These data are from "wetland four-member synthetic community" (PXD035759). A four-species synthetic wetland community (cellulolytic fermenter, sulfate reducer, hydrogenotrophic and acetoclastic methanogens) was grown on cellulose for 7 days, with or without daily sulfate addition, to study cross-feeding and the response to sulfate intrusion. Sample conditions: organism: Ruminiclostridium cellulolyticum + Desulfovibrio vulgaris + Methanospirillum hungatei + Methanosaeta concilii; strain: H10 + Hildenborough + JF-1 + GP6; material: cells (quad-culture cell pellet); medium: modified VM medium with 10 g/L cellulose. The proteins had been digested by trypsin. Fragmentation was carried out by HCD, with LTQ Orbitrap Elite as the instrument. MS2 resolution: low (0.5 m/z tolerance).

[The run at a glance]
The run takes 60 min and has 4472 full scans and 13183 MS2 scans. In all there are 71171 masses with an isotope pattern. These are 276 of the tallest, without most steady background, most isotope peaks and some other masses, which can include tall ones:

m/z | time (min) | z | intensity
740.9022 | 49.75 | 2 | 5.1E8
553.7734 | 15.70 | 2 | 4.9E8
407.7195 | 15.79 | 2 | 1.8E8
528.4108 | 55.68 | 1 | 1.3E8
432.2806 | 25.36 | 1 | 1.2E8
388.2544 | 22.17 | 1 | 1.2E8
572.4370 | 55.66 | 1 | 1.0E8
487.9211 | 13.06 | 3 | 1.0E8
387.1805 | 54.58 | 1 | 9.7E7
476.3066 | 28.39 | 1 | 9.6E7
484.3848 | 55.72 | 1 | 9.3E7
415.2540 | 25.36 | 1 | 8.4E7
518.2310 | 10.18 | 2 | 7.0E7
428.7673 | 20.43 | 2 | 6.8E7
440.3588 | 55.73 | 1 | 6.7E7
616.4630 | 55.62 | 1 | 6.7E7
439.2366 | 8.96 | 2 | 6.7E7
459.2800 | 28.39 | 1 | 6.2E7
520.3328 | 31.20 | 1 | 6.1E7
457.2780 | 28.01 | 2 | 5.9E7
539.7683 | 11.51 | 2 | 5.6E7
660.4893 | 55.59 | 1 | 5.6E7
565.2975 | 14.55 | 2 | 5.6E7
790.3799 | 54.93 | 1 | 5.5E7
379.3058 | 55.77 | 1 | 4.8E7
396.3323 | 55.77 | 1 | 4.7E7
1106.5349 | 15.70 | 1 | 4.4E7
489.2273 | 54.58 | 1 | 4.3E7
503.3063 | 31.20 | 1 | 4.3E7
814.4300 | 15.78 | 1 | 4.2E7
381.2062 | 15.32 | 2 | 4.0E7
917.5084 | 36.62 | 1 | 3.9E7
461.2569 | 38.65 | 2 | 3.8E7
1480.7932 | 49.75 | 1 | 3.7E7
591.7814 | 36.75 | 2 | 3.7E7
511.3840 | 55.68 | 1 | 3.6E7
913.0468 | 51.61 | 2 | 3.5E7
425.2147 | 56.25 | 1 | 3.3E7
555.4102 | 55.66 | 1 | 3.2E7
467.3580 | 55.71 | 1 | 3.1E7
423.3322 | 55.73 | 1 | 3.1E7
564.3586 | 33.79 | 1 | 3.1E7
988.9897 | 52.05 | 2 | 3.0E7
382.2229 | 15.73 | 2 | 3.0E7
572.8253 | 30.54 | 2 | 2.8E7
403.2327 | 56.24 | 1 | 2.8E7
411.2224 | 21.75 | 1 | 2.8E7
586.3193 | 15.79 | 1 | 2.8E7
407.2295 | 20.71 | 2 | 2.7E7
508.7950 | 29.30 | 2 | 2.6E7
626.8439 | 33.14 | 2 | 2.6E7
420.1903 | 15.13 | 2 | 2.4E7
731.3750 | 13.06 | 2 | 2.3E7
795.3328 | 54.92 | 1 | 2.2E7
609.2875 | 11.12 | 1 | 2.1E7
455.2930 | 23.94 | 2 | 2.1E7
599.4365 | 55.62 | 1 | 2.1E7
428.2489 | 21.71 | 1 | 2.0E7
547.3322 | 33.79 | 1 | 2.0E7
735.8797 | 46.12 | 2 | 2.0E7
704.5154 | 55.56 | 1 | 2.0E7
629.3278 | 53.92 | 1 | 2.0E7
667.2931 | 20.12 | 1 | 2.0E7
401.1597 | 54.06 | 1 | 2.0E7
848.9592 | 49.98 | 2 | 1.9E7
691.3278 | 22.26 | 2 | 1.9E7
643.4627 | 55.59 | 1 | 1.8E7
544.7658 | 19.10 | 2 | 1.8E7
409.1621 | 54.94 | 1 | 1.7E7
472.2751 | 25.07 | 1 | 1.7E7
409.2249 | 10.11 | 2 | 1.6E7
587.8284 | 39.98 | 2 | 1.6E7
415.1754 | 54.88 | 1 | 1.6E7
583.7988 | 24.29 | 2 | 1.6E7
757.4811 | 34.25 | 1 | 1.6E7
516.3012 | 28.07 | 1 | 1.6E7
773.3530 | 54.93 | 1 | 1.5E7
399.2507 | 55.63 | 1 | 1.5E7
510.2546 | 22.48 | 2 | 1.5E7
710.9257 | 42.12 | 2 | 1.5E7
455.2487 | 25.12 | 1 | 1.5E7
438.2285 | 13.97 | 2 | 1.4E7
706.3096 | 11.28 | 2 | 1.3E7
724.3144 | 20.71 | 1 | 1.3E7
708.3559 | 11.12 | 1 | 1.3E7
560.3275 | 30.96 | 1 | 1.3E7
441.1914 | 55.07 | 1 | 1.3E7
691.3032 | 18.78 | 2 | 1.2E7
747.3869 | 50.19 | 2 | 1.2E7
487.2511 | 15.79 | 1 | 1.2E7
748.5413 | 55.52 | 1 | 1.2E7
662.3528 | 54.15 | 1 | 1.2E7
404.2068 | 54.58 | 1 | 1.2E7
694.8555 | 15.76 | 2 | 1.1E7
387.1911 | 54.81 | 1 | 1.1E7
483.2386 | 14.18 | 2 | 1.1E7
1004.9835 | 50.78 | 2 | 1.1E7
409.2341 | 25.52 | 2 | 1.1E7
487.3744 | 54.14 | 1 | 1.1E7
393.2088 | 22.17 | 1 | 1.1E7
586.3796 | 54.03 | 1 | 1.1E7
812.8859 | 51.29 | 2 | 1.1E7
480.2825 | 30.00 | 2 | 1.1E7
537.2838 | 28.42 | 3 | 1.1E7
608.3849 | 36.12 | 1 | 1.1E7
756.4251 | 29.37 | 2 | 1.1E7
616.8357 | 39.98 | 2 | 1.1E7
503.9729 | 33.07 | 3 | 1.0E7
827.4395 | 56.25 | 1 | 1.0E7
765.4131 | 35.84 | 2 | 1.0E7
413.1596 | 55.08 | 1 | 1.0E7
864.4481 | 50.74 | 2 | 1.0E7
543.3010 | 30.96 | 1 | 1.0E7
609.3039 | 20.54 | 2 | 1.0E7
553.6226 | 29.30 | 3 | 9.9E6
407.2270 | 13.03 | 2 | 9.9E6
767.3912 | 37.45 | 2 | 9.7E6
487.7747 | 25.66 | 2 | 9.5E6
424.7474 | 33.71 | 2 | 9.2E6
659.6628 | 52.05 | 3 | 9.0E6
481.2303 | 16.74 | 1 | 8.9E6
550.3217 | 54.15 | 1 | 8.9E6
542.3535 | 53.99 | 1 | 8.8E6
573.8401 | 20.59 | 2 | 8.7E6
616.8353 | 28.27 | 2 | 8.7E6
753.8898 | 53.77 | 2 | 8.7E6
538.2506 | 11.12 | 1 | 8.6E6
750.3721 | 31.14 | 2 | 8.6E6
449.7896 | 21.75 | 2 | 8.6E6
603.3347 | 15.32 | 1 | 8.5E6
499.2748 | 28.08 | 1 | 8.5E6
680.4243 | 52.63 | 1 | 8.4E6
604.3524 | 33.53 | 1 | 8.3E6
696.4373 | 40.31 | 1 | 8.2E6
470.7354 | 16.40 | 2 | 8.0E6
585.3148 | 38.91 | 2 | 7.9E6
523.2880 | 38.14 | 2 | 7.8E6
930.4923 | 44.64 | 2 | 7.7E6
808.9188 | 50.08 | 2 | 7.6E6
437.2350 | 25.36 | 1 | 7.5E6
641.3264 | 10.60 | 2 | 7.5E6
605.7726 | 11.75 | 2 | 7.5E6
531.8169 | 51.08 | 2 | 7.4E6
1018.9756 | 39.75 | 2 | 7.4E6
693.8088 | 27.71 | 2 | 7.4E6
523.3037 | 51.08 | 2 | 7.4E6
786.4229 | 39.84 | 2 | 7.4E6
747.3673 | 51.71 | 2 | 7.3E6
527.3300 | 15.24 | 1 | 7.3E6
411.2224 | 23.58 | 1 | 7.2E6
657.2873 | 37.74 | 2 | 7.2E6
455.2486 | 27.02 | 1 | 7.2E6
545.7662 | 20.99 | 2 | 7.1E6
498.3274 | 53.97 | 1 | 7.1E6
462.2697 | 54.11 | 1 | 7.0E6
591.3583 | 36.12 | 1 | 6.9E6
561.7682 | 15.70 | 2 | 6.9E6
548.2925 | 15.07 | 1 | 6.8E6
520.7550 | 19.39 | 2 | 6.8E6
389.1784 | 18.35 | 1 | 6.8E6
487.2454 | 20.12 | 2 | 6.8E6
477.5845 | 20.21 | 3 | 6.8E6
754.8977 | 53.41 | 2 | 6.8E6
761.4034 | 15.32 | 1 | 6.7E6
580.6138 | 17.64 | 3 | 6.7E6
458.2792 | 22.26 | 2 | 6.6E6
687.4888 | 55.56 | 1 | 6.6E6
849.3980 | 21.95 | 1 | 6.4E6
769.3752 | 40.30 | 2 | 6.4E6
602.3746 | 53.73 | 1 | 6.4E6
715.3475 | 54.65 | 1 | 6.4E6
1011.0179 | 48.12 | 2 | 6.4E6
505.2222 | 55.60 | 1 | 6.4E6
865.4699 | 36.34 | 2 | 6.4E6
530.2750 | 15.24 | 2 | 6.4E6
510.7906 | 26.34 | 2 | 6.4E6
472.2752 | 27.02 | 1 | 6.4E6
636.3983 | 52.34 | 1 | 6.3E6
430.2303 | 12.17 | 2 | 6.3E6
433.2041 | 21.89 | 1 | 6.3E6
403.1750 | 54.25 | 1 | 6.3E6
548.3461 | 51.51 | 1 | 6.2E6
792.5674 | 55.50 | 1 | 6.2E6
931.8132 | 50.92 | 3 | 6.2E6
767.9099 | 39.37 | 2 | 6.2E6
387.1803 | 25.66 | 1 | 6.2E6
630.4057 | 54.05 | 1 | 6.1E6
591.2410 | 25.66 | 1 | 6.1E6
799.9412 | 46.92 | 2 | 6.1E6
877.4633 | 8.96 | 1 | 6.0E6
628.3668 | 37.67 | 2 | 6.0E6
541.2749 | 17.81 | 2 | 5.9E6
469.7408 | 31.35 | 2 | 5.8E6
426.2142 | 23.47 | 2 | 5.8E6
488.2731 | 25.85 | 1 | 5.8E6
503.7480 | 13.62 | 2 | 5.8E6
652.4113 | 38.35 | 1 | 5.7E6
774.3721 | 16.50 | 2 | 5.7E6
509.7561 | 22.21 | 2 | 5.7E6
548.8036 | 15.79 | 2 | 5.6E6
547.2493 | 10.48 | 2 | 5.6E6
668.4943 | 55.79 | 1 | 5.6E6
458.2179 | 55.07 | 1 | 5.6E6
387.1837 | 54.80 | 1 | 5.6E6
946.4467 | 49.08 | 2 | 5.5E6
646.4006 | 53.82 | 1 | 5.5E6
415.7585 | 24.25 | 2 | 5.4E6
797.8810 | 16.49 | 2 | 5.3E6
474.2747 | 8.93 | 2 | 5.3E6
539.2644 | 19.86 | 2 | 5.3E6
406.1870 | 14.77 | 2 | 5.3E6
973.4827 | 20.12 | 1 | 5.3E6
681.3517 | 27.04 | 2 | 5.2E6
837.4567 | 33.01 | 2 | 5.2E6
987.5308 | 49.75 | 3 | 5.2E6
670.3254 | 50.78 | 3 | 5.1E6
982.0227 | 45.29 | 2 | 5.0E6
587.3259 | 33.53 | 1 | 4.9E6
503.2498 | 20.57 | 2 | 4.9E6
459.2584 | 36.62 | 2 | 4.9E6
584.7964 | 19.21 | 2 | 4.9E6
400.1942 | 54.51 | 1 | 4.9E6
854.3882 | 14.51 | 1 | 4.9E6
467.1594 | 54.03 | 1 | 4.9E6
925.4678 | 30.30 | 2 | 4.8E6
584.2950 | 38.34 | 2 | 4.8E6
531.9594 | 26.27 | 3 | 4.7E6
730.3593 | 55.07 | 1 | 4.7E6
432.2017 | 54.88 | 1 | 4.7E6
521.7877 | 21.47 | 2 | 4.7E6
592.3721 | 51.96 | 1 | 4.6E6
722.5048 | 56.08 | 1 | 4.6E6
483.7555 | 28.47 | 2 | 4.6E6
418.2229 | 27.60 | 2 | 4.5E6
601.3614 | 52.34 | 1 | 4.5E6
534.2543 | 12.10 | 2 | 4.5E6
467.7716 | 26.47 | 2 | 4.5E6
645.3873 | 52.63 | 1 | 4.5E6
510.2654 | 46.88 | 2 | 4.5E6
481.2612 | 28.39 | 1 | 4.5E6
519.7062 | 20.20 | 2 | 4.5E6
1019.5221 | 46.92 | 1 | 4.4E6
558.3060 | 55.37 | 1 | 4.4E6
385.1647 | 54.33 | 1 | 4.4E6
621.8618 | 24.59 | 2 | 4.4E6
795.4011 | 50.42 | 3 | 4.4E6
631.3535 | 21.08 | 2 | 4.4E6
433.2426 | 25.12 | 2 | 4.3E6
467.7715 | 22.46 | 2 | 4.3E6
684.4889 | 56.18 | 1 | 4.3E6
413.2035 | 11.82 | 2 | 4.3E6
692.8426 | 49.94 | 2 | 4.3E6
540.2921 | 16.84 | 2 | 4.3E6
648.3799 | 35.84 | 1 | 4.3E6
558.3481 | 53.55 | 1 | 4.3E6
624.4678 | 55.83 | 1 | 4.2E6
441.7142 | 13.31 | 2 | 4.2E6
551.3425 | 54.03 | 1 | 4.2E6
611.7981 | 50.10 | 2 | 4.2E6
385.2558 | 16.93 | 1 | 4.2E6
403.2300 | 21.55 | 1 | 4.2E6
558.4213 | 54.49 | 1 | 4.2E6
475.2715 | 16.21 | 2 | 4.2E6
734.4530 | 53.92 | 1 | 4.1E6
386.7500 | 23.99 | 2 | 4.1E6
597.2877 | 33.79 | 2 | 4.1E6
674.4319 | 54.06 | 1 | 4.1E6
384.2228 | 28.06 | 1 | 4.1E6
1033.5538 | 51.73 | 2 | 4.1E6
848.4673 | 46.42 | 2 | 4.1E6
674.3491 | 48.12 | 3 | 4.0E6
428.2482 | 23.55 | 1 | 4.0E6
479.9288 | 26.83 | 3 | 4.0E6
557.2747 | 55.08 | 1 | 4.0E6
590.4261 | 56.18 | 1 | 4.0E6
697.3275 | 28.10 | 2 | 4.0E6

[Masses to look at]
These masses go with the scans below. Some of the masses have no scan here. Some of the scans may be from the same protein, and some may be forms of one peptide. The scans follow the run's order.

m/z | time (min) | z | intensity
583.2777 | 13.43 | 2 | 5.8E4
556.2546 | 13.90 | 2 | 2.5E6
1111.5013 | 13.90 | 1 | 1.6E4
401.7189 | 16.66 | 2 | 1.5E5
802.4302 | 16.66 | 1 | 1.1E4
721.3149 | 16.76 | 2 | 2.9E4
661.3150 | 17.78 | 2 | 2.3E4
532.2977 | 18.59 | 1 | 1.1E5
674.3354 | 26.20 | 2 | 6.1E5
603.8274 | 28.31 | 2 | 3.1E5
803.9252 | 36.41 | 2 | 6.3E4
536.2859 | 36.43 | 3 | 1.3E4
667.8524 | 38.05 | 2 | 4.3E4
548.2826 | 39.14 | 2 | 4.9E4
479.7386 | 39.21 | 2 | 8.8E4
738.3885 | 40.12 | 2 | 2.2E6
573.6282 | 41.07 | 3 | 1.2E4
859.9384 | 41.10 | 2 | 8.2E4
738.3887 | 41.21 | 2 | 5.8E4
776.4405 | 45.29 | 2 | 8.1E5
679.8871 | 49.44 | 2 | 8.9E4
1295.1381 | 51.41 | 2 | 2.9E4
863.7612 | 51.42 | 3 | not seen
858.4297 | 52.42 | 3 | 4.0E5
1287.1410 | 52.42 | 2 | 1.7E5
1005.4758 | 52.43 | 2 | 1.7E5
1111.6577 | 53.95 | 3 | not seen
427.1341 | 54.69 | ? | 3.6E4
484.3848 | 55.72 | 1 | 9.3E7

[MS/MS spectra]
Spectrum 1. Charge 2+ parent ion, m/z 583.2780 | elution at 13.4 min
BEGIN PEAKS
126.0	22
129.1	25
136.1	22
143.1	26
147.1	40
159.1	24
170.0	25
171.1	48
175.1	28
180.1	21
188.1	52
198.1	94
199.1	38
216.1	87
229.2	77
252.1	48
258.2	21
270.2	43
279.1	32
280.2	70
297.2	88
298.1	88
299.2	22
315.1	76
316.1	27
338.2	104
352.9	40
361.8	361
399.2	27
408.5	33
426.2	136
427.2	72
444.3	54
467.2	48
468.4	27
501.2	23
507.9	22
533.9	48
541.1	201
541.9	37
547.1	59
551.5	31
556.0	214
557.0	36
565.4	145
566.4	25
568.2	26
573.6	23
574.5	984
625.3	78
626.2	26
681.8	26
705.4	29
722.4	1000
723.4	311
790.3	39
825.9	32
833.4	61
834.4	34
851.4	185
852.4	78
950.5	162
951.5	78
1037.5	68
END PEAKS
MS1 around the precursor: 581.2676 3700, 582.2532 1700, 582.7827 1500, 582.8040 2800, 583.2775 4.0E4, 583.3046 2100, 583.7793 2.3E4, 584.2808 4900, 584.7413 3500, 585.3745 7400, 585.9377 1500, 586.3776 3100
Candidate: QSVEPGTEYR 99%
Protein: non-specific serine/threonine protein kinase (Ccel_1535, B8I261)
Fragment assignments: 136.1 is imm Y, 175.1 is y1, 188.1 is a2, 198.1 is b2-H2O, 216.1 is b2, 297.2 is b3-H2O, 338.2 is y2, 361.8 is y6^2+, 426.2 is b4-H2O, 444.3 is b4, 467.2 is y3, 568.2 is y4, 574.5 is parent-H2O^2+, 625.3 is y5, 626.2 is y5 13C, 705.4 is y6-NH3, 722.4 is y6, 723.4 is y6 13C, 833.4 is y7-H2O, 851.4 is y7, 852.4 is y7 13C, 950.5 is y8, 951.5 is y8 13C, 1037.5 is y9

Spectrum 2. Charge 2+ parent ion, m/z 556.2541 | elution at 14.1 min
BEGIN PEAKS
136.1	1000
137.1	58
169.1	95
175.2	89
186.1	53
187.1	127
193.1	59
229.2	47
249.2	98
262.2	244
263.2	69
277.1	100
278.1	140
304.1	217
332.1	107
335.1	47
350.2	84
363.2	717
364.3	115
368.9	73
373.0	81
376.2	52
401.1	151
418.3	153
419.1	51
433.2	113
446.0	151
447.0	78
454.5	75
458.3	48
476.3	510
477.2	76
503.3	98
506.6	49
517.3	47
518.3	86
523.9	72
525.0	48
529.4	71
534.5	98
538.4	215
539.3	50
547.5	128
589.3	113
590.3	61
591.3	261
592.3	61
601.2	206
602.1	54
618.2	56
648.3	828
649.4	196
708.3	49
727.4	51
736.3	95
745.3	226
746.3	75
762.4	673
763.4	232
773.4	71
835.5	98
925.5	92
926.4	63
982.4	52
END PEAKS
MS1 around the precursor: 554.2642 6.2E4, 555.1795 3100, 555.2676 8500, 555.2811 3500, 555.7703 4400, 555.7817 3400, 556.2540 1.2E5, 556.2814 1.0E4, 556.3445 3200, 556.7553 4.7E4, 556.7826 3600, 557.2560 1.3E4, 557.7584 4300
Candidate: EGYNGDITSR 99%
Protein: Small acid-soluble spore protein alpha/beta type (Ccel_0484, B8I6H4)
Fragment assignments: 136.1 is imm Y, 169.1 is b2-H2O, 175.2 is y1, 187.1 is b2, 262.2 is y2, 332.1 is b3-H2O, 350.2 is b3, 363.2 is y3, 364.3 is y3 13C, 458.3 is y4-H2O, 476.3 is y4, 477.2 is y4 13C, 503.3 is b5-H2O, 547.5 is parent-H2O^2+, 591.3 is y5, 592.3 is y5 13C, 618.2 is b6-H2O, 648.3 is y6, 649.4 is y6 13C, 745.3 is y7-NH3, 746.3 is y7-NH3 13C, 762.4 is y7, 763.4 is y7 13C, 925.5 is y8, 926.4 is y8 13C, 982.4 is y9

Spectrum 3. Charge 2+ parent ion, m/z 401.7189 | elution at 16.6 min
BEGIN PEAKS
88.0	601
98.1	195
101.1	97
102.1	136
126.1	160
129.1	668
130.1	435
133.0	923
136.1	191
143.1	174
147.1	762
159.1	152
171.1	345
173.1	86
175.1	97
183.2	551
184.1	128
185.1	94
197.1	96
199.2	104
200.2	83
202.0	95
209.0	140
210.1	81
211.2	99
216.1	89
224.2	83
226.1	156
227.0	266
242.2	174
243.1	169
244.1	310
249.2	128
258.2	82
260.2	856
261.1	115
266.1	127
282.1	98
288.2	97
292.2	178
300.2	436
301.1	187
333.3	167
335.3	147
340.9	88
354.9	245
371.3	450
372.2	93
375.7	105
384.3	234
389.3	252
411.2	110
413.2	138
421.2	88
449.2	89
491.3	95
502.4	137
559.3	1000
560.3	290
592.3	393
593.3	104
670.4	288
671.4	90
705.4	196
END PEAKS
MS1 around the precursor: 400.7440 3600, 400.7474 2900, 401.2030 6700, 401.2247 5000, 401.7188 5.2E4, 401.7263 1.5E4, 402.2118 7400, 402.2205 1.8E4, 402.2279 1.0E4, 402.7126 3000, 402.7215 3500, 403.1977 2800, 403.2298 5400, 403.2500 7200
Candidate: DQGLELK 99%
Protein: Transcriptional regulator, MerR family (Ccel_0592, B8I749)
Fragment assignments: 88.0 is a1, 129.1 is y1-H2O, 147.1 is y1, 216.1 is a2, 226.1 is b2-H2O, 227.0 is b2-NH3, 242.2 is y2-H2O, 244.1 is b2, 260.2 is y2, 301.1 is b3, 389.3 is y3, 502.4 is y4, 559.3 is y5, 560.3 is y5 13C, 670.4 is y6-NH3, 671.4 is y6-NH3 13C

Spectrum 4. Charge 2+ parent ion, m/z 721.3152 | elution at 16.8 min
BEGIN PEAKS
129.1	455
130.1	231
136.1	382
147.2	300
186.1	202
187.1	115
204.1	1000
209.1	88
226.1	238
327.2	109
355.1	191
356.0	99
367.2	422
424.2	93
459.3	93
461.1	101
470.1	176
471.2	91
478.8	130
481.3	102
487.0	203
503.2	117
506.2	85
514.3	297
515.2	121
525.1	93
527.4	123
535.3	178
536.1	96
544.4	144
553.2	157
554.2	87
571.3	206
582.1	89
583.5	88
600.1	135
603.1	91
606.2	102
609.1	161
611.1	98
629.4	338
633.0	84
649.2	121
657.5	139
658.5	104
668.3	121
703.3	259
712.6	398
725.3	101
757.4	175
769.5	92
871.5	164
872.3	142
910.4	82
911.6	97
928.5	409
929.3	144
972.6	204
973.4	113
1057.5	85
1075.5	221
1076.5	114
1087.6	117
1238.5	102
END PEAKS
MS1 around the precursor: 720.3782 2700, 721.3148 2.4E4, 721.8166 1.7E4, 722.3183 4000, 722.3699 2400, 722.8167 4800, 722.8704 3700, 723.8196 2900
Candidate: [Gln->pyro-Glu]-QNEDTNKDFYGK 99%
Protein: Uncharacterized protein (Ccel_2813, B8I7N6)
Fragment assignments: 129.1 is y1-H2O, 136.1 is imm Y, 147.2 is y1, 186.1 is y2-H2O, 204.1 is y2, 209.1 is b2-NH3, 226.1 is b2, 327.2 is a3, 355.1 is b3, 367.2 is y3, 470.1 is b4, 487.0 is y8^2+, 514.3 is y4, 515.2 is y4 13C, 544.4 is y9^2+, 553.2 is b5-H2O, 571.3 is b5, 609.1 is y10^2+, 629.4 is y5, 668.3 is b6-NH3, 712.6 is parent-H2O^2+, 757.4 is y6, 871.5 is y7, 910.4 is b8-H2O, 928.5 is b8, 929.3 is b8 13C, 972.6 is y8, 973.4 is y8 13C, 1057.5 is b9-H2O, 1075.5 is b9, 1076.5 is b9 13C, 1087.6 is y9, 1238.5 is b10

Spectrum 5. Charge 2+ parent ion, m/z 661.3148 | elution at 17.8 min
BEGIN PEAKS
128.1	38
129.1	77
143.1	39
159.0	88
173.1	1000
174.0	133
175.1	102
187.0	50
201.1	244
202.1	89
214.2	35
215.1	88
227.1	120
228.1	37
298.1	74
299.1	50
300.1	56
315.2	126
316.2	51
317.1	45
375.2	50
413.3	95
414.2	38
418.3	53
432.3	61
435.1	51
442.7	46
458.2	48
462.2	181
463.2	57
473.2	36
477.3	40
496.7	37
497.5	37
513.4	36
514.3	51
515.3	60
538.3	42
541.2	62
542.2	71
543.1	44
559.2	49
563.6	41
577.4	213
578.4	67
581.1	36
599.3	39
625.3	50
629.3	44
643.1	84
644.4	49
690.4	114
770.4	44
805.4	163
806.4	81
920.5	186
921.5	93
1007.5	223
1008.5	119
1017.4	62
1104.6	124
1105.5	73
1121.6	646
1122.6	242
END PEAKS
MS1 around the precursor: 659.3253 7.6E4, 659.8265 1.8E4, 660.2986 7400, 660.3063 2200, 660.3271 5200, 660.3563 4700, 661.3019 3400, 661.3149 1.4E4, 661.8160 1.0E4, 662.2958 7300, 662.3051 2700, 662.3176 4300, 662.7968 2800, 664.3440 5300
Candidate: TVNSDDIDSTVR 99%
Protein: non-specific serine/threonine protein kinase (Ccel_1535, B8I261)
Fragment assignments: 173.1 is a2, 175.1 is y1, 201.1 is b2, 298.1 is b3-NH3, 315.2 is b3, 375.2 is y3, 462.2 is y4, 463.2 is y4 13C, 559.2 is y5-H2O, 577.4 is y5, 578.4 is y5 13C, 690.4 is y6, 805.4 is y7, 806.4 is y7 13C, 920.5 is y8, 921.5 is y8 13C, 1007.5 is y9, 1008.5 is y9 13C, 1104.6 is y10-NH3, 1105.5 is y10-NH3 13C, 1121.6 is y10, 1122.6 is y10 13C

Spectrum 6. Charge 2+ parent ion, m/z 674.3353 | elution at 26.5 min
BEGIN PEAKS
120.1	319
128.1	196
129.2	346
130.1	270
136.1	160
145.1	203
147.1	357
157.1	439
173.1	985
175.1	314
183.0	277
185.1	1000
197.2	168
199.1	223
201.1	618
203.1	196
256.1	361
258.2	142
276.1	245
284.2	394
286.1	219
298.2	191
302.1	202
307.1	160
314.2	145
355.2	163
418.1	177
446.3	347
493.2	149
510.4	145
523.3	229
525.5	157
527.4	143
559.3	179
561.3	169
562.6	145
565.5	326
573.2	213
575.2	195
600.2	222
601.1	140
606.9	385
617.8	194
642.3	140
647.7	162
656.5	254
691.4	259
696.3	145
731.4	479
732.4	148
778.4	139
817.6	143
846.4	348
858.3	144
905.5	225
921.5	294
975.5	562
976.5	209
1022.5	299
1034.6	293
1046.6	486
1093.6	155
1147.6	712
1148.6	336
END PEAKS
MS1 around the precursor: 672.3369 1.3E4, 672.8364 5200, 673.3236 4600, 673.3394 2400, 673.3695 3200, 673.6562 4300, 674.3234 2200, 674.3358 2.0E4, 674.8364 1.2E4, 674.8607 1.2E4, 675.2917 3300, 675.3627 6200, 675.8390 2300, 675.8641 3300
Candidate: VTTAEDGLDGLEK 99%
Protein: Chemotaxis protein CheY (cheY-2, Q72AC4, Nitratidesulfovibrio vulgaris)
Fragment assignments: 129.2 is y1-H2O, 147.1 is y1, 173.1 is a2, 201.1 is b2, 258.2 is y2-H2O, 276.1 is y2, 284.2 is b3-H2O, 302.1 is b3, 355.2 is b4-H2O, 446.3 is y4, 561.3 is y5, 731.4 is y7, 732.4 is y7 13C, 846.4 is y8, 975.5 is y9, 976.5 is y9 13C, 1046.6 is y10, 1147.6 is y11, 1148.6 is y11 13C

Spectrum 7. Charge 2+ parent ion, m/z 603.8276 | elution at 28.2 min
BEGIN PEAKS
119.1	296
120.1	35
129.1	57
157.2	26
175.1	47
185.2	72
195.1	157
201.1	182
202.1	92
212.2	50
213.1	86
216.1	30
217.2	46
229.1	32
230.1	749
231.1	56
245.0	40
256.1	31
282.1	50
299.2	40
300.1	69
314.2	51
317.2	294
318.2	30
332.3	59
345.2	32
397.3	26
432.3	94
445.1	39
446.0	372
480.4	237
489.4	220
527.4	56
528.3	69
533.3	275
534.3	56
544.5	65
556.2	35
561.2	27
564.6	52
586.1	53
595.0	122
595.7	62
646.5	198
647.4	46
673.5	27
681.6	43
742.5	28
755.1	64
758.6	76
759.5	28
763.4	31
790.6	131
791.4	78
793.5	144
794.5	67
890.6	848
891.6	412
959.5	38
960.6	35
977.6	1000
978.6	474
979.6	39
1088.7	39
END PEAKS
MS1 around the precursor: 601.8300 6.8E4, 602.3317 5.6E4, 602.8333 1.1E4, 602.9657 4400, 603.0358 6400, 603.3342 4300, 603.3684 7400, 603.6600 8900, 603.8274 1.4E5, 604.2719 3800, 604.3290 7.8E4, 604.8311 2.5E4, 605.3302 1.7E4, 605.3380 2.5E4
Candidate: TQSPFITSGIR 99%
Protein: Serine hydroxymethyltransferase (glyA, B8I2N8)
Fragment assignments: 157.2 is y1-H2O, 175.1 is y1, 212.2 is b2-H2O, 213.1 is b2-NH3, 230.1 is b2, 299.2 is b3-H2O, 300.1 is b3-NH3, 317.2 is b3, 345.2 is y3, 432.3 is y4, 446.0 is y8^2+, 480.4 is y9-H2O^2+, 489.4 is y9^2+, 533.3 is y5, 534.3 is y5 13C, 561.2 is b5, 595.0 is parent-H2O^2+, 646.5 is y6, 647.4 is y6 13C, 793.5 is y7, 794.5 is y7 13C, 890.6 is y8, 891.6 is y8 13C, 959.5 is y9-H2O, 977.6 is y9, 978.6 is y9 13C, 1088.7 is y10-NH3

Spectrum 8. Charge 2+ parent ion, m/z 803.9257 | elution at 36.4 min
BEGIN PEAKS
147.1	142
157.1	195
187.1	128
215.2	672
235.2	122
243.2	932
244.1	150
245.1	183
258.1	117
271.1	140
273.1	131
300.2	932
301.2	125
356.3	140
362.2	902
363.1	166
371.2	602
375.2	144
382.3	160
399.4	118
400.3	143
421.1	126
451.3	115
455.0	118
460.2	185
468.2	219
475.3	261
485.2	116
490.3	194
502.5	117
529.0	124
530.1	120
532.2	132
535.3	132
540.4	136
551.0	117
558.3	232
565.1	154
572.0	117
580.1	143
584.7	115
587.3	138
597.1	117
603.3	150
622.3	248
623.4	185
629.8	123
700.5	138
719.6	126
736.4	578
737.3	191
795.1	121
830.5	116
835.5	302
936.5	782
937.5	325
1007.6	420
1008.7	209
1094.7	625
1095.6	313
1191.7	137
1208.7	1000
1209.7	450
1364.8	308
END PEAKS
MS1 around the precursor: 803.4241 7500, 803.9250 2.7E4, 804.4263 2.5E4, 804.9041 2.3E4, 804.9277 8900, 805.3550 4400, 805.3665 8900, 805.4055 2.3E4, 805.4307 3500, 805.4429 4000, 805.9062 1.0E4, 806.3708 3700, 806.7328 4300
Candidate: LEGVNSATVNFISQK 99%
Protein: Heavy metal transport/detoxification protein (Ccel_0235, B8I542)
Fragment assignments: 147.1 is y1, 215.2 is a2, 243.2 is b2, 258.1 is y2-NH3, 300.2 is b3, 362.2 is y3, 363.1 is y3 13C, 371.2 is a4, 399.4 is b4, 475.3 is y4, 485.2 is a5, 622.3 is y5, 736.4 is y6, 737.3 is y6 13C, 795.1 is parent-H2O^2+, 835.5 is y7, 936.5 is y8, 937.5 is y8 13C, 1007.6 is y9, 1008.7 is y9 13C, 1094.7 is y10, 1095.6 is y10 13C, 1208.7 is y11, 1209.7 is y11 13C, 1364.8 is y13

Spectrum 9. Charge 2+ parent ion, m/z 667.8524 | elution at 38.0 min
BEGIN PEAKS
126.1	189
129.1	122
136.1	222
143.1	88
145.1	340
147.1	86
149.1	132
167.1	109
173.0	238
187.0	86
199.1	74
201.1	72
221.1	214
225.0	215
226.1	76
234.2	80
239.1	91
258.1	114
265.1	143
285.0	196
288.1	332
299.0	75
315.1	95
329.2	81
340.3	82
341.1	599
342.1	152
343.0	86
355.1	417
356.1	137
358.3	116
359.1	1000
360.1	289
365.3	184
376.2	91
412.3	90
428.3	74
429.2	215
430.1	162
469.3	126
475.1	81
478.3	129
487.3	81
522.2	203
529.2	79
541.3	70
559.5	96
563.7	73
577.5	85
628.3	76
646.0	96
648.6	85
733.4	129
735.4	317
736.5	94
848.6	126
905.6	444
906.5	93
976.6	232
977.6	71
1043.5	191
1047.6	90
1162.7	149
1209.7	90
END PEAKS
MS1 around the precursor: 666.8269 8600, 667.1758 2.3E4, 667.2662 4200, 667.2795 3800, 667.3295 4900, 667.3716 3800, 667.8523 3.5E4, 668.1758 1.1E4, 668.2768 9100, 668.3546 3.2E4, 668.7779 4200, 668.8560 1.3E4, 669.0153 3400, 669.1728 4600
Candidate: TADAAGISAVLMSK 99%
Protein: RNA methyltransferase, TrmH family, group 3 (Ccel_1437, B8I1W5)
Fragment assignments: 129.1 is y1-H2O, 145.1 is a2, 147.1 is y1, 173.0 is b2, 234.2 is y2, 288.1 is b3, 341.1 is b4-H2O, 359.1 is b4, 360.1 is b4 13C, 365.3 is y3, 412.3 is b5-H2O, 469.3 is b6-H2O, 478.3 is y4, 487.3 is b6, 559.5 is y5-H2O, 577.5 is y5, 648.6 is y6, 735.4 is y7, 736.5 is y7 13C, 848.6 is y8, 905.6 is y9, 906.5 is y9 13C, 976.6 is y10, 977.6 is y10 13C, 1047.6 is y11, 1162.7 is y12

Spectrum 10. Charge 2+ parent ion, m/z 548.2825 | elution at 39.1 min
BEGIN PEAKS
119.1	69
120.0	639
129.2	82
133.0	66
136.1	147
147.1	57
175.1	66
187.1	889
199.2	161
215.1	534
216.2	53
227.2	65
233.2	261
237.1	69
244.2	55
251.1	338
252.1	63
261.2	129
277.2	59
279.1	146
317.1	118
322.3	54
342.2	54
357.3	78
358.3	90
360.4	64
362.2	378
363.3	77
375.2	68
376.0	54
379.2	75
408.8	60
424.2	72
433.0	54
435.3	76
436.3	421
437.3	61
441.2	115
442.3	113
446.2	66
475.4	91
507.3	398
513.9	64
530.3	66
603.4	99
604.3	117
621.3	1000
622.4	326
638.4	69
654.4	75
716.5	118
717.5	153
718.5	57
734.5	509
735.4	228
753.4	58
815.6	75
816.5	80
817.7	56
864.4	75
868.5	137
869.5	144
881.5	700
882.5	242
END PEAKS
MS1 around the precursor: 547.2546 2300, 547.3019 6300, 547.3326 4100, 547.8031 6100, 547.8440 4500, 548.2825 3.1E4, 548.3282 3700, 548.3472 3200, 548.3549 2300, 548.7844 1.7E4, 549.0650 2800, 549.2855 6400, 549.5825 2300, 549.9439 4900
Candidate: DVFLNAGFGR 99%
Protein: Binding-protein-dependent transport systems inner membrane component (Ccel_2110, B8I422)
Fragment assignments: 120.0 is imm F, 175.1 is y1, 187.1 is a2, 215.1 is b2, 362.2 is b3, 363.3 is b3 13C, 379.2 is y3, 436.3 is y4, 437.3 is y4 13C, 441.2 is y8^2+, 475.4 is b4, 507.3 is y5, 603.4 is y6-H2O, 604.3 is y6-NH3, 621.3 is y6, 622.4 is y6 13C, 717.5 is b7, 718.5 is b7 13C, 734.5 is y7, 735.4 is y7 13C, 881.5 is y8, 882.5 is y8 13C

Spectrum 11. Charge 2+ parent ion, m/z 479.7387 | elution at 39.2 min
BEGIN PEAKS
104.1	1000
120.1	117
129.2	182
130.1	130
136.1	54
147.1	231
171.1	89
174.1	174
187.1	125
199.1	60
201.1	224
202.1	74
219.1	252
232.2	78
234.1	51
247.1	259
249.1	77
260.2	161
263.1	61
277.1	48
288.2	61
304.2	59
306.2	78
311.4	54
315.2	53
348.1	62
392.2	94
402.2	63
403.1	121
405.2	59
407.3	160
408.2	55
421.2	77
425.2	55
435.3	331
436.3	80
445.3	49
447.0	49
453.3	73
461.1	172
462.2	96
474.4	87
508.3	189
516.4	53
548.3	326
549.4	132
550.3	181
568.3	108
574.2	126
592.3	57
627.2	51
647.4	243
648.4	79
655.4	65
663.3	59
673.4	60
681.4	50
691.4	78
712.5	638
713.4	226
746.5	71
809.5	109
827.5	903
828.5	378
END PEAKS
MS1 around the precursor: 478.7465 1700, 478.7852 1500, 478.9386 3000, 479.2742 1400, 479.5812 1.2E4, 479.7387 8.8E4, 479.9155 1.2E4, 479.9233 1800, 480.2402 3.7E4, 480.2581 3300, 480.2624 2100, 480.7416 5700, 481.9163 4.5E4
Candidate: MDGFTFIK 99%
Protein: Chemotaxis protein CheY (cheY-2, Q72AC4, Nitratidesulfovibrio vulgaris)
Fragment assignments: 120.1 is imm F, 129.2 is y1-H2O, 147.1 is y1, 219.1 is a2, 247.1 is b2, 260.2 is y2, 304.2 is b3, 407.3 is y3, 408.2 is y3 13C, 508.3 is y4, 655.4 is y5, 681.4 is b6-H2O, 712.5 is y6, 713.4 is y6 13C, 809.5 is y7-H2O, 827.5 is y7, 828.5 is y7 13C

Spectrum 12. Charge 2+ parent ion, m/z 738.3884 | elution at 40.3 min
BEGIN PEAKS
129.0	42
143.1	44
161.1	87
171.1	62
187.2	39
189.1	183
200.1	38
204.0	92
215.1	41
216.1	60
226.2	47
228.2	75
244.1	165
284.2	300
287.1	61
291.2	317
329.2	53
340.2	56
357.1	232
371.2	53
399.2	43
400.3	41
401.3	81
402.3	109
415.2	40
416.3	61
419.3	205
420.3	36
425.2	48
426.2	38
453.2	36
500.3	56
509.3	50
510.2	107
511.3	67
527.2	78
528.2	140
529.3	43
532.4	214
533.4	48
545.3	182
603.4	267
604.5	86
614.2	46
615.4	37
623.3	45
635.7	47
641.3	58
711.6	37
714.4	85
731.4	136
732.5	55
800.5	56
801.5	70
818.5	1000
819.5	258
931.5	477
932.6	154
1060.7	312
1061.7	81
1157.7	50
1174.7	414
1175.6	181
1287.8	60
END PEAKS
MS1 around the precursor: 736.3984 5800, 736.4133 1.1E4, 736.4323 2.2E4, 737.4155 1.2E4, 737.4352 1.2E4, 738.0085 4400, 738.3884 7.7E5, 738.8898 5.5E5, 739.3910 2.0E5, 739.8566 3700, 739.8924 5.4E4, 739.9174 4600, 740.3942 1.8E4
Candidate: STLNEISQALQSGK 99%
Protein: Methionine synthase B12-binding module cap domain protein (Ccel_3199, B8I0G3)
Fragment assignments: 161.1 is a2, 171.1 is b2-H2O, 187.2 is y2-NH3, 189.1 is b2, 204.0 is y2, 284.2 is b3-H2O, 291.2 is y3, 399.2 is b4-NH3, 401.3 is y4-H2O, 402.3 is y4-NH3, 416.3 is b4, 419.3 is y4, 420.3 is y4 13C, 527.2 is b5-H2O, 528.2 is b5-NH3, 529.3 is b5-NH3 13C, 532.4 is y5, 533.4 is y5 13C, 545.3 is b5, 603.4 is y6, 604.5 is y6 13C, 641.3 is b6-NH3, 714.4 is y7-NH3, 731.4 is y7, 732.5 is y7 13C, 800.5 is y8-H2O, 801.5 is y8-NH3, 818.5 is y8, 819.5 is y8 13C, 931.5 is y9, 932.6 is y9 13C, 1060.7 is y10, 1061.7 is y10 13C, 1174.7 is y11, 1175.6 is y11 13C, 1287.8 is y12

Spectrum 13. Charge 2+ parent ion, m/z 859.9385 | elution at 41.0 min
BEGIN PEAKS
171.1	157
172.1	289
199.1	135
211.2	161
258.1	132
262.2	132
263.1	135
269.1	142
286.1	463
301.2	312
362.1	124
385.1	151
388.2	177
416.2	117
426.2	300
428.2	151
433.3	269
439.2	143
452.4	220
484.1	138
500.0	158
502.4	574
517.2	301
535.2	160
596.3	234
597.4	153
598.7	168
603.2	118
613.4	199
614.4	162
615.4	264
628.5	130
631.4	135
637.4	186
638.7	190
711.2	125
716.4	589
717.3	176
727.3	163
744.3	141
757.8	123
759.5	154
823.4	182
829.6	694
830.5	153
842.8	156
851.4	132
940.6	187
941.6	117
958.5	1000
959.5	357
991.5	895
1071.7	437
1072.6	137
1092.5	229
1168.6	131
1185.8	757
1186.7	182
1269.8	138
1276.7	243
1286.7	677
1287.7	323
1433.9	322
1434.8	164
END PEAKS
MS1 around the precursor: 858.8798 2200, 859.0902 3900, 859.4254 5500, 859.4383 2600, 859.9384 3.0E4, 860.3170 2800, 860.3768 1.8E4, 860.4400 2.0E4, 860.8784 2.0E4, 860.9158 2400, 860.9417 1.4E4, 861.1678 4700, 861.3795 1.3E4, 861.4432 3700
Candidate: NGNFTNLELTISNGPK 99%
Protein: non-specific serine/threonine protein kinase (Ccel_1535, B8I261)
Fragment assignments: 172.1 is b2, 258.1 is a3, 269.1 is b3-NH3, 286.1 is b3, 301.2 is y3, 416.2 is b4-NH3, 433.3 is b4, 502.4 is y5, 517.2 is b5-NH3, 615.4 is y6, 631.4 is b6-NH3, 716.4 is y7, 717.3 is y7 13C, 744.3 is b7-NH3, 829.6 is y8, 830.5 is y8 13C, 940.6 is y9-H2O, 941.6 is y9-H2O 13C, 958.5 is y9, 959.5 is y9 13C, 1071.7 is y10, 1072.6 is y10 13C, 1168.6 is y11-NH3, 1185.8 is y11, 1186.7 is y11 13C, 1269.8 is y12-NH3, 1286.7 is y12, 1287.7 is y12 13C, 1433.9 is y13, 1434.8 is y13 13C

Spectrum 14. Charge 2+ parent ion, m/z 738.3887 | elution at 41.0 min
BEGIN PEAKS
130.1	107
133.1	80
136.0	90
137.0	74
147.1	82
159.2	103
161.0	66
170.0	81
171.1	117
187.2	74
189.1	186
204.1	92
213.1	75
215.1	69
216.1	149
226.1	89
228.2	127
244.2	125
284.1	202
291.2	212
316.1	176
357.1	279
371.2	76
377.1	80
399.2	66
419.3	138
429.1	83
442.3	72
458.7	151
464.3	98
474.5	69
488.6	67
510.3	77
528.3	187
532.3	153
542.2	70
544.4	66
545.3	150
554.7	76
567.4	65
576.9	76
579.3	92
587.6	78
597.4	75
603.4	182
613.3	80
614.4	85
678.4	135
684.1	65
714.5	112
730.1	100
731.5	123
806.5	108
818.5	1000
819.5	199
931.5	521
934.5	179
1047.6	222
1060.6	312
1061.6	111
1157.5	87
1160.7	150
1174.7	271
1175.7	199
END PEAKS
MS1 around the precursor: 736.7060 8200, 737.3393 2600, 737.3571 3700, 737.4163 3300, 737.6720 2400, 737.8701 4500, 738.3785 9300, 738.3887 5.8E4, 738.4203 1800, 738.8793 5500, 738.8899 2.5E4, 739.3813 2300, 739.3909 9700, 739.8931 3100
Same precursor as scan 12. The peaks in common include scan 12's y4, y5, y6, y7, y8, y9, y10 and y11.
Candidate: STLNEISQALQSGK 99%
Protein: Methionine synthase B12-binding module cap domain protein (Ccel_3199, B8I0G3)
Fragment assignments: 130.1 is y1-NH3, 147.1 is y1, 161.0 is a2, 171.1 is b2-H2O, 187.2 is y2-NH3, 189.1 is b2, 204.1 is y2, 284.1 is b3-H2O, 291.2 is y3, 399.2 is b4-NH3, 419.3 is y4, 528.3 is b5-NH3, 532.3 is y5, 545.3 is b5, 603.4 is y6, 731.5 is y7, 818.5 is y8, 819.5 is y8 13C, 931.5 is y9, 1060.6 is y10, 1061.6 is y10 13C, 1174.7 is y11, 1175.7 is y11 13C

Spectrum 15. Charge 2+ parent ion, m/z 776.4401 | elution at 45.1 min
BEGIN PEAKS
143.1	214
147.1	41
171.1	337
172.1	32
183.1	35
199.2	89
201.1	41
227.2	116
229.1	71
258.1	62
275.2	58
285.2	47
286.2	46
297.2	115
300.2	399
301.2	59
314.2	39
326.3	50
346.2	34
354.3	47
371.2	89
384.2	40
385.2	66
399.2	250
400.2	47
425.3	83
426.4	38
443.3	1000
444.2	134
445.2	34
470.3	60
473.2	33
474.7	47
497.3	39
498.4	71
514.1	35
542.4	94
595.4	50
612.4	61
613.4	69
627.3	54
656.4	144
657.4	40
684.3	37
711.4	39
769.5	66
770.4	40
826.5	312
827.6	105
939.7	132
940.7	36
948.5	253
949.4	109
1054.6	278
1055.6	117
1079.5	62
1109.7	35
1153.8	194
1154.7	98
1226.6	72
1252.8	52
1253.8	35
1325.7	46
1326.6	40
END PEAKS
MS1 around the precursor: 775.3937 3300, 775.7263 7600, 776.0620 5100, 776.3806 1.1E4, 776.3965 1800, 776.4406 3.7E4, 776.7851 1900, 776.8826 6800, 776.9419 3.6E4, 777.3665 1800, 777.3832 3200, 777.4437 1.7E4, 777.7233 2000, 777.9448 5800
Candidate: GLEVVDLGINVPAQK 99%
Protein: Methionine synthase B12-binding module cap domain protein (Ccel_3199, B8I0G3)
Fragment assignments: 143.1 is a2, 147.1 is y1, 171.1 is b2, 258.1 is y2-NH3, 275.2 is y2, 300.2 is b3, 346.2 is y3, 371.2 is a4, 399.2 is b4, 400.2 is b4 13C, 425.3 is y4-H2O, 443.3 is y4, 444.2 is y4 13C, 498.4 is b5, 542.4 is y5, 595.4 is b6-H2O, 613.4 is b6, 656.4 is y6, 657.4 is y6 13C, 769.5 is y7, 770.4 is y7 13C, 826.5 is y8, 827.6 is y8 13C, 939.7 is y9, 940.7 is y9 13C, 1054.6 is y10, 1055.6 is y10 13C, 1109.7 is b11, 1153.8 is y11, 1154.7 is y11 13C, 1252.8 is y12, 1253.8 is y12 13C

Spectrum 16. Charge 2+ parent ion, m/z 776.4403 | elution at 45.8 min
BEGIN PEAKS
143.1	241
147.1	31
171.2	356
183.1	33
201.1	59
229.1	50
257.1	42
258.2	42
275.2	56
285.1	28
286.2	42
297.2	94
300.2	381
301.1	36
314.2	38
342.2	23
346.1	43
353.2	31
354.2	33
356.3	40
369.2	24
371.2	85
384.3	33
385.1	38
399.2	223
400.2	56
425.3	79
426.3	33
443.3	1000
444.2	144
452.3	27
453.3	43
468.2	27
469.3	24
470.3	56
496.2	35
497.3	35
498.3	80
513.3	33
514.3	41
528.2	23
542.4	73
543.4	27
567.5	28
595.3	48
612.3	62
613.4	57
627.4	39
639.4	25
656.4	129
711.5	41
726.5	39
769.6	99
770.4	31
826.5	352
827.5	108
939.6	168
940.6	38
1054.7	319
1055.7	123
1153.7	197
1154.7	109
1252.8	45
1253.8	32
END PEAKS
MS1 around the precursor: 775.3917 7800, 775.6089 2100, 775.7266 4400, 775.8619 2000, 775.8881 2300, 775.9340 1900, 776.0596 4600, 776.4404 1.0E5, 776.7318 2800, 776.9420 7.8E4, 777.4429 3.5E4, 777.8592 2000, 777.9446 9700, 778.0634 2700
The same precursor as scan 15. Recurring here: scan 15's y5, y6, y7, y8, y9, y10, y11 and y12.
Candidate: GLEVVDLGINVPAQK 99%
Protein: Methionine synthase B12-binding module cap domain protein (Ccel_3199, B8I0G3)
Fragment assignments: 143.1 is a2, 147.1 is y1, 171.2 is b2, 257.1 is y2-H2O, 275.2 is y2, 300.2 is b3, 346.1 is y3, 371.2 is a4, 399.2 is b4, 400.2 is b4 13C, 425.3 is y4-H2O, 443.3 is y4, 444.2 is y4 13C, 498.3 is b5, 542.4 is y5, 543.4 is y5 13C, 595.3 is b6-H2O, 613.4 is b6, 639.4 is y6-NH3, 656.4 is y6, 726.5 is b7, 769.6 is y7, 770.4 is y7 13C, 826.5 is y8, 827.5 is y8 13C, 939.6 is y9, 940.6 is y9 13C, 1054.7 is y10, 1055.7 is y10 13C, 1153.7 is y11, 1154.7 is y11 13C, 1252.8 is y12, 1253.8 is y12 13C

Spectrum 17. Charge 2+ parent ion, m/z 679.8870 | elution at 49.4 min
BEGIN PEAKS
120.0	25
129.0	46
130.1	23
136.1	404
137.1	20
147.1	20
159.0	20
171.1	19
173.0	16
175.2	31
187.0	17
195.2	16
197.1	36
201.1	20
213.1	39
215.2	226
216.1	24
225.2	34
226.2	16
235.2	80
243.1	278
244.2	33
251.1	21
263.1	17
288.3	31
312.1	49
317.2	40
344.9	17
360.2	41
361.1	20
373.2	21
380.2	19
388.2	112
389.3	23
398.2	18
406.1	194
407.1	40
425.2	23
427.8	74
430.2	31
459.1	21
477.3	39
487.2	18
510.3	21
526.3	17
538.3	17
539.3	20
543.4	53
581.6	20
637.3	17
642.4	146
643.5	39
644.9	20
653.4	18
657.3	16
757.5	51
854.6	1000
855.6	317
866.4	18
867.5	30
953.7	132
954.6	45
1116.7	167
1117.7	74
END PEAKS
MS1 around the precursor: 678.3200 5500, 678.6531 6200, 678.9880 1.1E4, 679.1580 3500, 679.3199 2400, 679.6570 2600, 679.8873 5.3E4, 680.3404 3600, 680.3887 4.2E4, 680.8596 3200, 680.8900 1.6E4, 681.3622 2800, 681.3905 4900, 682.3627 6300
Candidate: EIYVPDVLIAAR 99%
Protein: Methionine synthase B12-binding module cap domain protein (Ccel_3199, B8I0G3)
Fragment assignments: 136.1 is imm Y, 175.2 is y1, 215.2 is a2, 225.2 is b2-H2O, 243.1 is b2, 317.2 is y3, 388.2 is b3-H2O, 389.3 is b3-H2O 13C, 406.1 is b3, 407.1 is b3 13C, 427.8 is y8^2+, 430.2 is y4, 487.2 is b4-H2O, 543.4 is y5, 642.4 is y6, 643.5 is y6 13C, 757.5 is y7, 854.6 is y8, 855.6 is y8 13C, 953.7 is y9, 954.6 is y9 13C, 1116.7 is y10, 1117.7 is y10 13C

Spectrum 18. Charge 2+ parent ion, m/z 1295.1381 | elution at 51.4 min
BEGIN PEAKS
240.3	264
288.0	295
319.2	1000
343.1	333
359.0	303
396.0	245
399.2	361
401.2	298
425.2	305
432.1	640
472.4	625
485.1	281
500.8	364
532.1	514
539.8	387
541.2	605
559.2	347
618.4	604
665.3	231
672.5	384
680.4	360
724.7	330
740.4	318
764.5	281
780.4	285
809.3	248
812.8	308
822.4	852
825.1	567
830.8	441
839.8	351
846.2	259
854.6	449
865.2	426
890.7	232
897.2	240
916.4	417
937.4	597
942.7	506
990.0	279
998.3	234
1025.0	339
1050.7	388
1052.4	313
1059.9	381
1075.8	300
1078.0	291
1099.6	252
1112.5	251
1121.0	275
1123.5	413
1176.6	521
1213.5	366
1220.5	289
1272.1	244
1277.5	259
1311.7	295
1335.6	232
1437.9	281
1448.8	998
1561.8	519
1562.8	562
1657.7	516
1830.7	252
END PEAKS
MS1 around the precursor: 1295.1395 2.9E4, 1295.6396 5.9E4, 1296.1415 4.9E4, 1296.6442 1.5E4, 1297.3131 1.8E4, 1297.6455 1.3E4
Candidate: AIDDGISAGDILNNGLLDGM[Oxidation]SVIGDK 90%
Protein: Methionine synthase B12-binding module cap domain protein (Ccel_3199, B8I0G3)
Fragment assignments: 319.2 is y3, 432.1 is y4, 472.4 is b5, 618.4 is y6, 672.5 is b7, 822.4 is y8, 897.2 is b10-H2O, 937.4 is y9, 1050.7 is y10, 1059.9 is y21^2+, 1123.5 is b12-H2O, 1220.5 is y12, 1448.8 is y14, 1561.8 is y15, 1562.8 is y15 13C

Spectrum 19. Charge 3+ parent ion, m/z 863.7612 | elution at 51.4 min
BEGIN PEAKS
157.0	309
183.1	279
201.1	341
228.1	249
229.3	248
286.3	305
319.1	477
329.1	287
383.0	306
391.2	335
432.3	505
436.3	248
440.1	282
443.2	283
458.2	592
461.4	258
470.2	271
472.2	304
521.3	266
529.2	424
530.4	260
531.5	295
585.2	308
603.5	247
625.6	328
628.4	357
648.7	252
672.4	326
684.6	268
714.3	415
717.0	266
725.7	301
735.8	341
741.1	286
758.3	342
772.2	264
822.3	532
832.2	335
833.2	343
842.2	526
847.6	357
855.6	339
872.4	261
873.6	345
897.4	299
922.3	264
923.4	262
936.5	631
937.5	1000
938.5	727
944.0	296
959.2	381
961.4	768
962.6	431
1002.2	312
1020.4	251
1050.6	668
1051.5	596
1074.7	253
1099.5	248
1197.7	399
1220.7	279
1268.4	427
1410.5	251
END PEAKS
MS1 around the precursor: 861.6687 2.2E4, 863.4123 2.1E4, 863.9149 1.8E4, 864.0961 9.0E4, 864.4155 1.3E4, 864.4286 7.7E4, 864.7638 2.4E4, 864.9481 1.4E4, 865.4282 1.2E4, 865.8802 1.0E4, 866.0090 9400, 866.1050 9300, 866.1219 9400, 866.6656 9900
Same neutral mass as scan 18, at another charge and at about the same time. Recurring here: that scan's b5, b7, y3, y4, y8, y9, y10 and y12.
Candidate: AIDDGISAGDILNNGLLDGM[Oxidation]SVIGDK 90%
Protein: Methionine synthase B12-binding module cap domain protein (Ccel_3199, B8I0G3)
Fragment assignments: 319.1 is y3, 432.3 is y4, 472.2 is b5, 531.5 is y5, 585.2 is b6, 628.4 is b13^2+, 672.4 is b7, 714.3 is b15^2+, 822.3 is y8, 897.4 is b10-H2O, 937.5 is y9, 938.5 is y9 13C, 1050.6 is y10, 1220.7 is y12

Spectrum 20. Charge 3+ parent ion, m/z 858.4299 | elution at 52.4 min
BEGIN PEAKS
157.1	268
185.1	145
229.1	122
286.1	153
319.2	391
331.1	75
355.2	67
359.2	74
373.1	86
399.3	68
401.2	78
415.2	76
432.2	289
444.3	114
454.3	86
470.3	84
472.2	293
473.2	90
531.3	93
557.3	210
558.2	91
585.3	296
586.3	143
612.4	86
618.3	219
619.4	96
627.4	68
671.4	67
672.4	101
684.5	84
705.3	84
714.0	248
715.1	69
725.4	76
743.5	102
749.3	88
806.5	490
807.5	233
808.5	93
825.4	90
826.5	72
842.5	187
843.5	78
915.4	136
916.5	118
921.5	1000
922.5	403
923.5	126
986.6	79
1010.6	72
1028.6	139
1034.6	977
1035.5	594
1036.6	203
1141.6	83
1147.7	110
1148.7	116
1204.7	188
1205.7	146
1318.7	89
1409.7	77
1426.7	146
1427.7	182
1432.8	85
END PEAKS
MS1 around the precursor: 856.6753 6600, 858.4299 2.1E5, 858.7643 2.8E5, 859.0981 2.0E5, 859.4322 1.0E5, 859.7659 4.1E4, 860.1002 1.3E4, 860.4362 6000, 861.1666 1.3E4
Against scan 18, this peptide measures about 15.99 Da lighter. Shared peaks include that scan's b5, b7, y3, y4 and y6. Shifted by that mass: scan 18's y8 to 806.5, y9 to 921.5, y10 to 1034.6, y12 to 1204.7, y14 to 1432.8.
Candidate: AIDDGISAGDILNNGLLDGMSVIGDK 99%
Protein: Methionine synthase B12-binding module cap domain protein (Ccel_3199, B8I0G3)
Fragment assignments: 157.1 is a2, 185.1 is b2, 319.2 is y3, 415.2 is b4, 432.2 is y4, 444.3 is a5, 454.3 is b5-H2O, 472.2 is b5, 473.2 is b5 13C, 531.3 is y5, 557.3 is a6, 585.3 is b6, 586.3 is b6 13C, 618.3 is y6, 619.4 is y6 13C, 672.4 is b7, 714.0 is b15^2+, 725.4 is b8-H2O, 743.5 is b8, 749.3 is y7, 806.5 is y8, 807.5 is y8 13C, 915.4 is b10, 921.5 is y9, 922.5 is y9 13C, 1010.6 is b11-H2O, 1028.6 is b11, 1034.6 is y10, 1035.5 is y10 13C, 1141.6 is b12, 1147.7 is y11, 1204.7 is y12, 1205.7 is y12 13C, 1318.7 is y13, 1409.7 is b15-NH3, 1426.7 is b15, 1432.8 is y14

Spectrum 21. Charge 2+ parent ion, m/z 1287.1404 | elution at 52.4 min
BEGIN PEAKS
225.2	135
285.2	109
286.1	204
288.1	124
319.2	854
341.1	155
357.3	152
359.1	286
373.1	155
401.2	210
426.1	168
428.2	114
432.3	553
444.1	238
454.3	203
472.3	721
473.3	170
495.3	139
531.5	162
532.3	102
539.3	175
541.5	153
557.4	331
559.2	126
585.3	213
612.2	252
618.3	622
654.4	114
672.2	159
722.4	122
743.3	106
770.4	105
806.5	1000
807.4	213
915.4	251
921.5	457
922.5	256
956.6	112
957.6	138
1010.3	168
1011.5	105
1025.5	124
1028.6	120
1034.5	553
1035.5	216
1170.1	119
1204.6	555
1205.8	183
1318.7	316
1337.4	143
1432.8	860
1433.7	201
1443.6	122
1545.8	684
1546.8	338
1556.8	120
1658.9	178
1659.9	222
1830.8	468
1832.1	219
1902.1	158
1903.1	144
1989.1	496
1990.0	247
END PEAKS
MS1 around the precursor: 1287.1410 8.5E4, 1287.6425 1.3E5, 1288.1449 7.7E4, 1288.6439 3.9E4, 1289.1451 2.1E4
The same neutral mass as scan 20, at another charge and at about the same time. The peaks in common include that scan's y5, y6, y8, y9, y10, y12, y13 and y14.
Candidate: AIDDGISAGDILNNGLLDGMSVIGDK 99%
Protein: Methionine synthase B12-binding module cap domain protein (Ccel_3199, B8I0G3)
Fragment assignments: 319.2 is y3, 432.3 is y4, 444.1 is a5, 454.3 is b5-H2O, 472.3 is b5, 473.3 is b5 13C, 531.5 is y5, 557.4 is a6, 585.3 is b6, 618.3 is y6, 654.4 is b7-H2O, 672.2 is b7, 743.3 is b8, 806.5 is y8, 807.4 is y8 13C, 915.4 is b10, 921.5 is y9, 922.5 is y9 13C, 1028.6 is b11, 1034.5 is y10, 1035.5 is y10 13C, 1204.6 is y12, 1205.8 is y12 13C, 1318.7 is y13, 1432.8 is y14, 1433.7 is y14 13C, 1545.8 is y15, 1546.8 is y15 13C, 1658.9 is y16, 1659.9 is y16 13C, 1830.8 is y18, 1902.1 is y19, 1903.1 is y19 13C, 1989.1 is y20, 1990.0 is y20 13C

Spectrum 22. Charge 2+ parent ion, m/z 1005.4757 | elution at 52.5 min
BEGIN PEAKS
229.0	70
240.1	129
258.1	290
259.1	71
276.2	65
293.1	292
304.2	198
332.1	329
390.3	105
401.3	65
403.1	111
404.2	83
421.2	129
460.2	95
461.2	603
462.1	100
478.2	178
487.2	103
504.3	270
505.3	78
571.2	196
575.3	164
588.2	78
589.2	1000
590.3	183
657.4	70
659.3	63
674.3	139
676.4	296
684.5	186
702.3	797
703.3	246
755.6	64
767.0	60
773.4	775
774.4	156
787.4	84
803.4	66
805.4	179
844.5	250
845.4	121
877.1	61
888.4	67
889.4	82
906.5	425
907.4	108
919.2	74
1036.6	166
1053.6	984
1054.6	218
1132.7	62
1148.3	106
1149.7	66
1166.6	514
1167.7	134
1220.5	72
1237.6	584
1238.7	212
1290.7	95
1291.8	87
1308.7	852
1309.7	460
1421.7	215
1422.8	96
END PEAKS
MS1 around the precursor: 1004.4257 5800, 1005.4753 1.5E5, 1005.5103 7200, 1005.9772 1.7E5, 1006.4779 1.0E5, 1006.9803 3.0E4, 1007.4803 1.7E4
Candidate: none found

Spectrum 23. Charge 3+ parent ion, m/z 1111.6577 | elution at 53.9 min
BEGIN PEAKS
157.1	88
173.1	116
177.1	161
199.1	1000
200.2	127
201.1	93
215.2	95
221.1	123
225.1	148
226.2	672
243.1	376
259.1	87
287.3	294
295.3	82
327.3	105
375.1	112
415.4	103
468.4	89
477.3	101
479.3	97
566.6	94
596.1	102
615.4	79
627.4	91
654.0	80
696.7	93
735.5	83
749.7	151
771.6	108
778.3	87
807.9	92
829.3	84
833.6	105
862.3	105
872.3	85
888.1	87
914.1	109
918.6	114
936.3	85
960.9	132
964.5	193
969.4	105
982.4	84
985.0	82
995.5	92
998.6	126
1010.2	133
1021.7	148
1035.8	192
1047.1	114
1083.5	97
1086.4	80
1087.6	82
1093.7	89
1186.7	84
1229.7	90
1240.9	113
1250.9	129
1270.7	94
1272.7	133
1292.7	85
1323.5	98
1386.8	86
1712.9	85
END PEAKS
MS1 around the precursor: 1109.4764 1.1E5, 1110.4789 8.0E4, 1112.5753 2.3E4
Candidate: unassigned

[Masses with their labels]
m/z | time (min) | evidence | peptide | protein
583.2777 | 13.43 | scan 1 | QSVEPGTEYR | non-specific serine/threonine protein kinase (B8I261)
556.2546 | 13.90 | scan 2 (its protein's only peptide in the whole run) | EGYNGDITSR | Small acid-soluble spore protein alpha/beta type (B8I6H4) (rests on one peptide)
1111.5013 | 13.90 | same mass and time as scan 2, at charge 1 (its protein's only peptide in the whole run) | EGYNGDITSR | Small acid-soluble spore protein alpha/beta type (B8I6H4) (rests on one peptide)
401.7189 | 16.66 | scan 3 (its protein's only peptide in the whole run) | DQGLELK | Transcriptional regulator, MerR family (B8I749) (rests on one peptide)
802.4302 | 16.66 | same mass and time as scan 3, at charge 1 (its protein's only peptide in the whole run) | DQGLELK | Transcriptional regulator, MerR family (B8I749) (rests on one peptide)
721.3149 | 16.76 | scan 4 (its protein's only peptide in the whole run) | [Gln->pyro-Glu]-QNEDTNKDFYGK | Uncharacterized protein (B8I7N6) (rests on one peptide)
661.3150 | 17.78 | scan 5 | TVNSDDIDSTVR | non-specific serine/threonine protein kinase (B8I261)
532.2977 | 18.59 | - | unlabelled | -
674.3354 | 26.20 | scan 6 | VTTAEDGLDGLEK | cheY-2
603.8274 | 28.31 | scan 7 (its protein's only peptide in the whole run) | TQSPFITSGIR | glyA (rests on one peptide)
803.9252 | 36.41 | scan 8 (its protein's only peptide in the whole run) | LEGVNSATVNFISQK | Heavy metal transport/detoxification protein (B8I542) (rests on one peptide)
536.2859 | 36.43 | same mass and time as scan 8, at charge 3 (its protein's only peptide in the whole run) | LEGVNSATVNFISQK | Heavy metal transport/detoxification protein (B8I542) (rests on one peptide)
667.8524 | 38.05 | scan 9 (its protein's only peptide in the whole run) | TADAAGISAVLMSK | RNA methyltransferase, TrmH family, group 3 (B8I1W5) (rests on one peptide)
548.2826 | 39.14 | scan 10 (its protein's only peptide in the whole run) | DVFLNAGFGR | Binding-protein-dependent transport systems inner membrane component (B8I422) (rests on one peptide)
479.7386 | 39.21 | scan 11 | MDGFTFIK | cheY-2
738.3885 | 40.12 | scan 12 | STLNEISQALQSGK | Methionine synthase B12-binding module cap domain protein (B8I0G3)
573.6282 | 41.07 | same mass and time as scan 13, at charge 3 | NGNFTNLELTISNGPK | non-specific serine/threonine protein kinase (B8I261)
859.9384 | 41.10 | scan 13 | NGNFTNLELTISNGPK | non-specific serine/threonine protein kinase (B8I261)
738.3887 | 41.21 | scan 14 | STLNEISQALQSGK | Methionine synthase B12-binding module cap domain protein (B8I0G3)
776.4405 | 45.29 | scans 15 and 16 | GLEVVDLGINVPAQK | Methionine synthase B12-binding module cap domain protein (B8I0G3)
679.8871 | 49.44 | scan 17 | EIYVPDVLIAAR | Methionine synthase B12-binding module cap domain protein (B8I0G3)
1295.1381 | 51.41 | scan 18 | AIDDGISAGDILNNGLLDGM[Oxidation]SVIGDK | Methionine synthase B12-binding module cap domain protein (B8I0G3)
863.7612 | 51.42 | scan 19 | AIDDGISAGDILNNGLLDGM[Oxidation]SVIGDK | Methionine synthase B12-binding module cap domain protein (B8I0G3)
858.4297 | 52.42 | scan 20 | AIDDGISAGDILNNGLLDGMSVIGDK | Methionine synthase B12-binding module cap domain protein (B8I0G3)
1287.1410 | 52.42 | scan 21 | AIDDGISAGDILNNGLLDGMSVIGDK | Methionine synthase B12-binding module cap domain protein (B8I0G3)
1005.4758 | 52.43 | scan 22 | unlabelled | -
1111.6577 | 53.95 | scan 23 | unlabelled | -
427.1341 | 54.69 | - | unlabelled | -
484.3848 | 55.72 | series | probably an ethoxylated polymer, in a series 44.026 Da apart in neutral mass | -

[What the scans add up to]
- Scans 1, 5 and 13: 3 peptides of non-specific serine/threonine protein kinase (Ccel_1535, B8I261). These scans cover residues 293-304 and 404-429 of its 627 residues.
- Scans 6 and 11: 2 peptides of Chemotaxis protein CheY (cheY-2, Q72AC4, Nitratidesulfovibrio vulgaris). These scans cover residues 29-41 and 60-67 of its 122 residues.
- Scans 12, 14, 15, 16, 17, 18, 19, 20 and 21: 4 peptides of Methionine synthase B12-binding module cap domain protein (Ccel_3199, B8I0G3). These scans cover residues 2-15, 26-51, 56-67 and 116-130 of its 212 residues.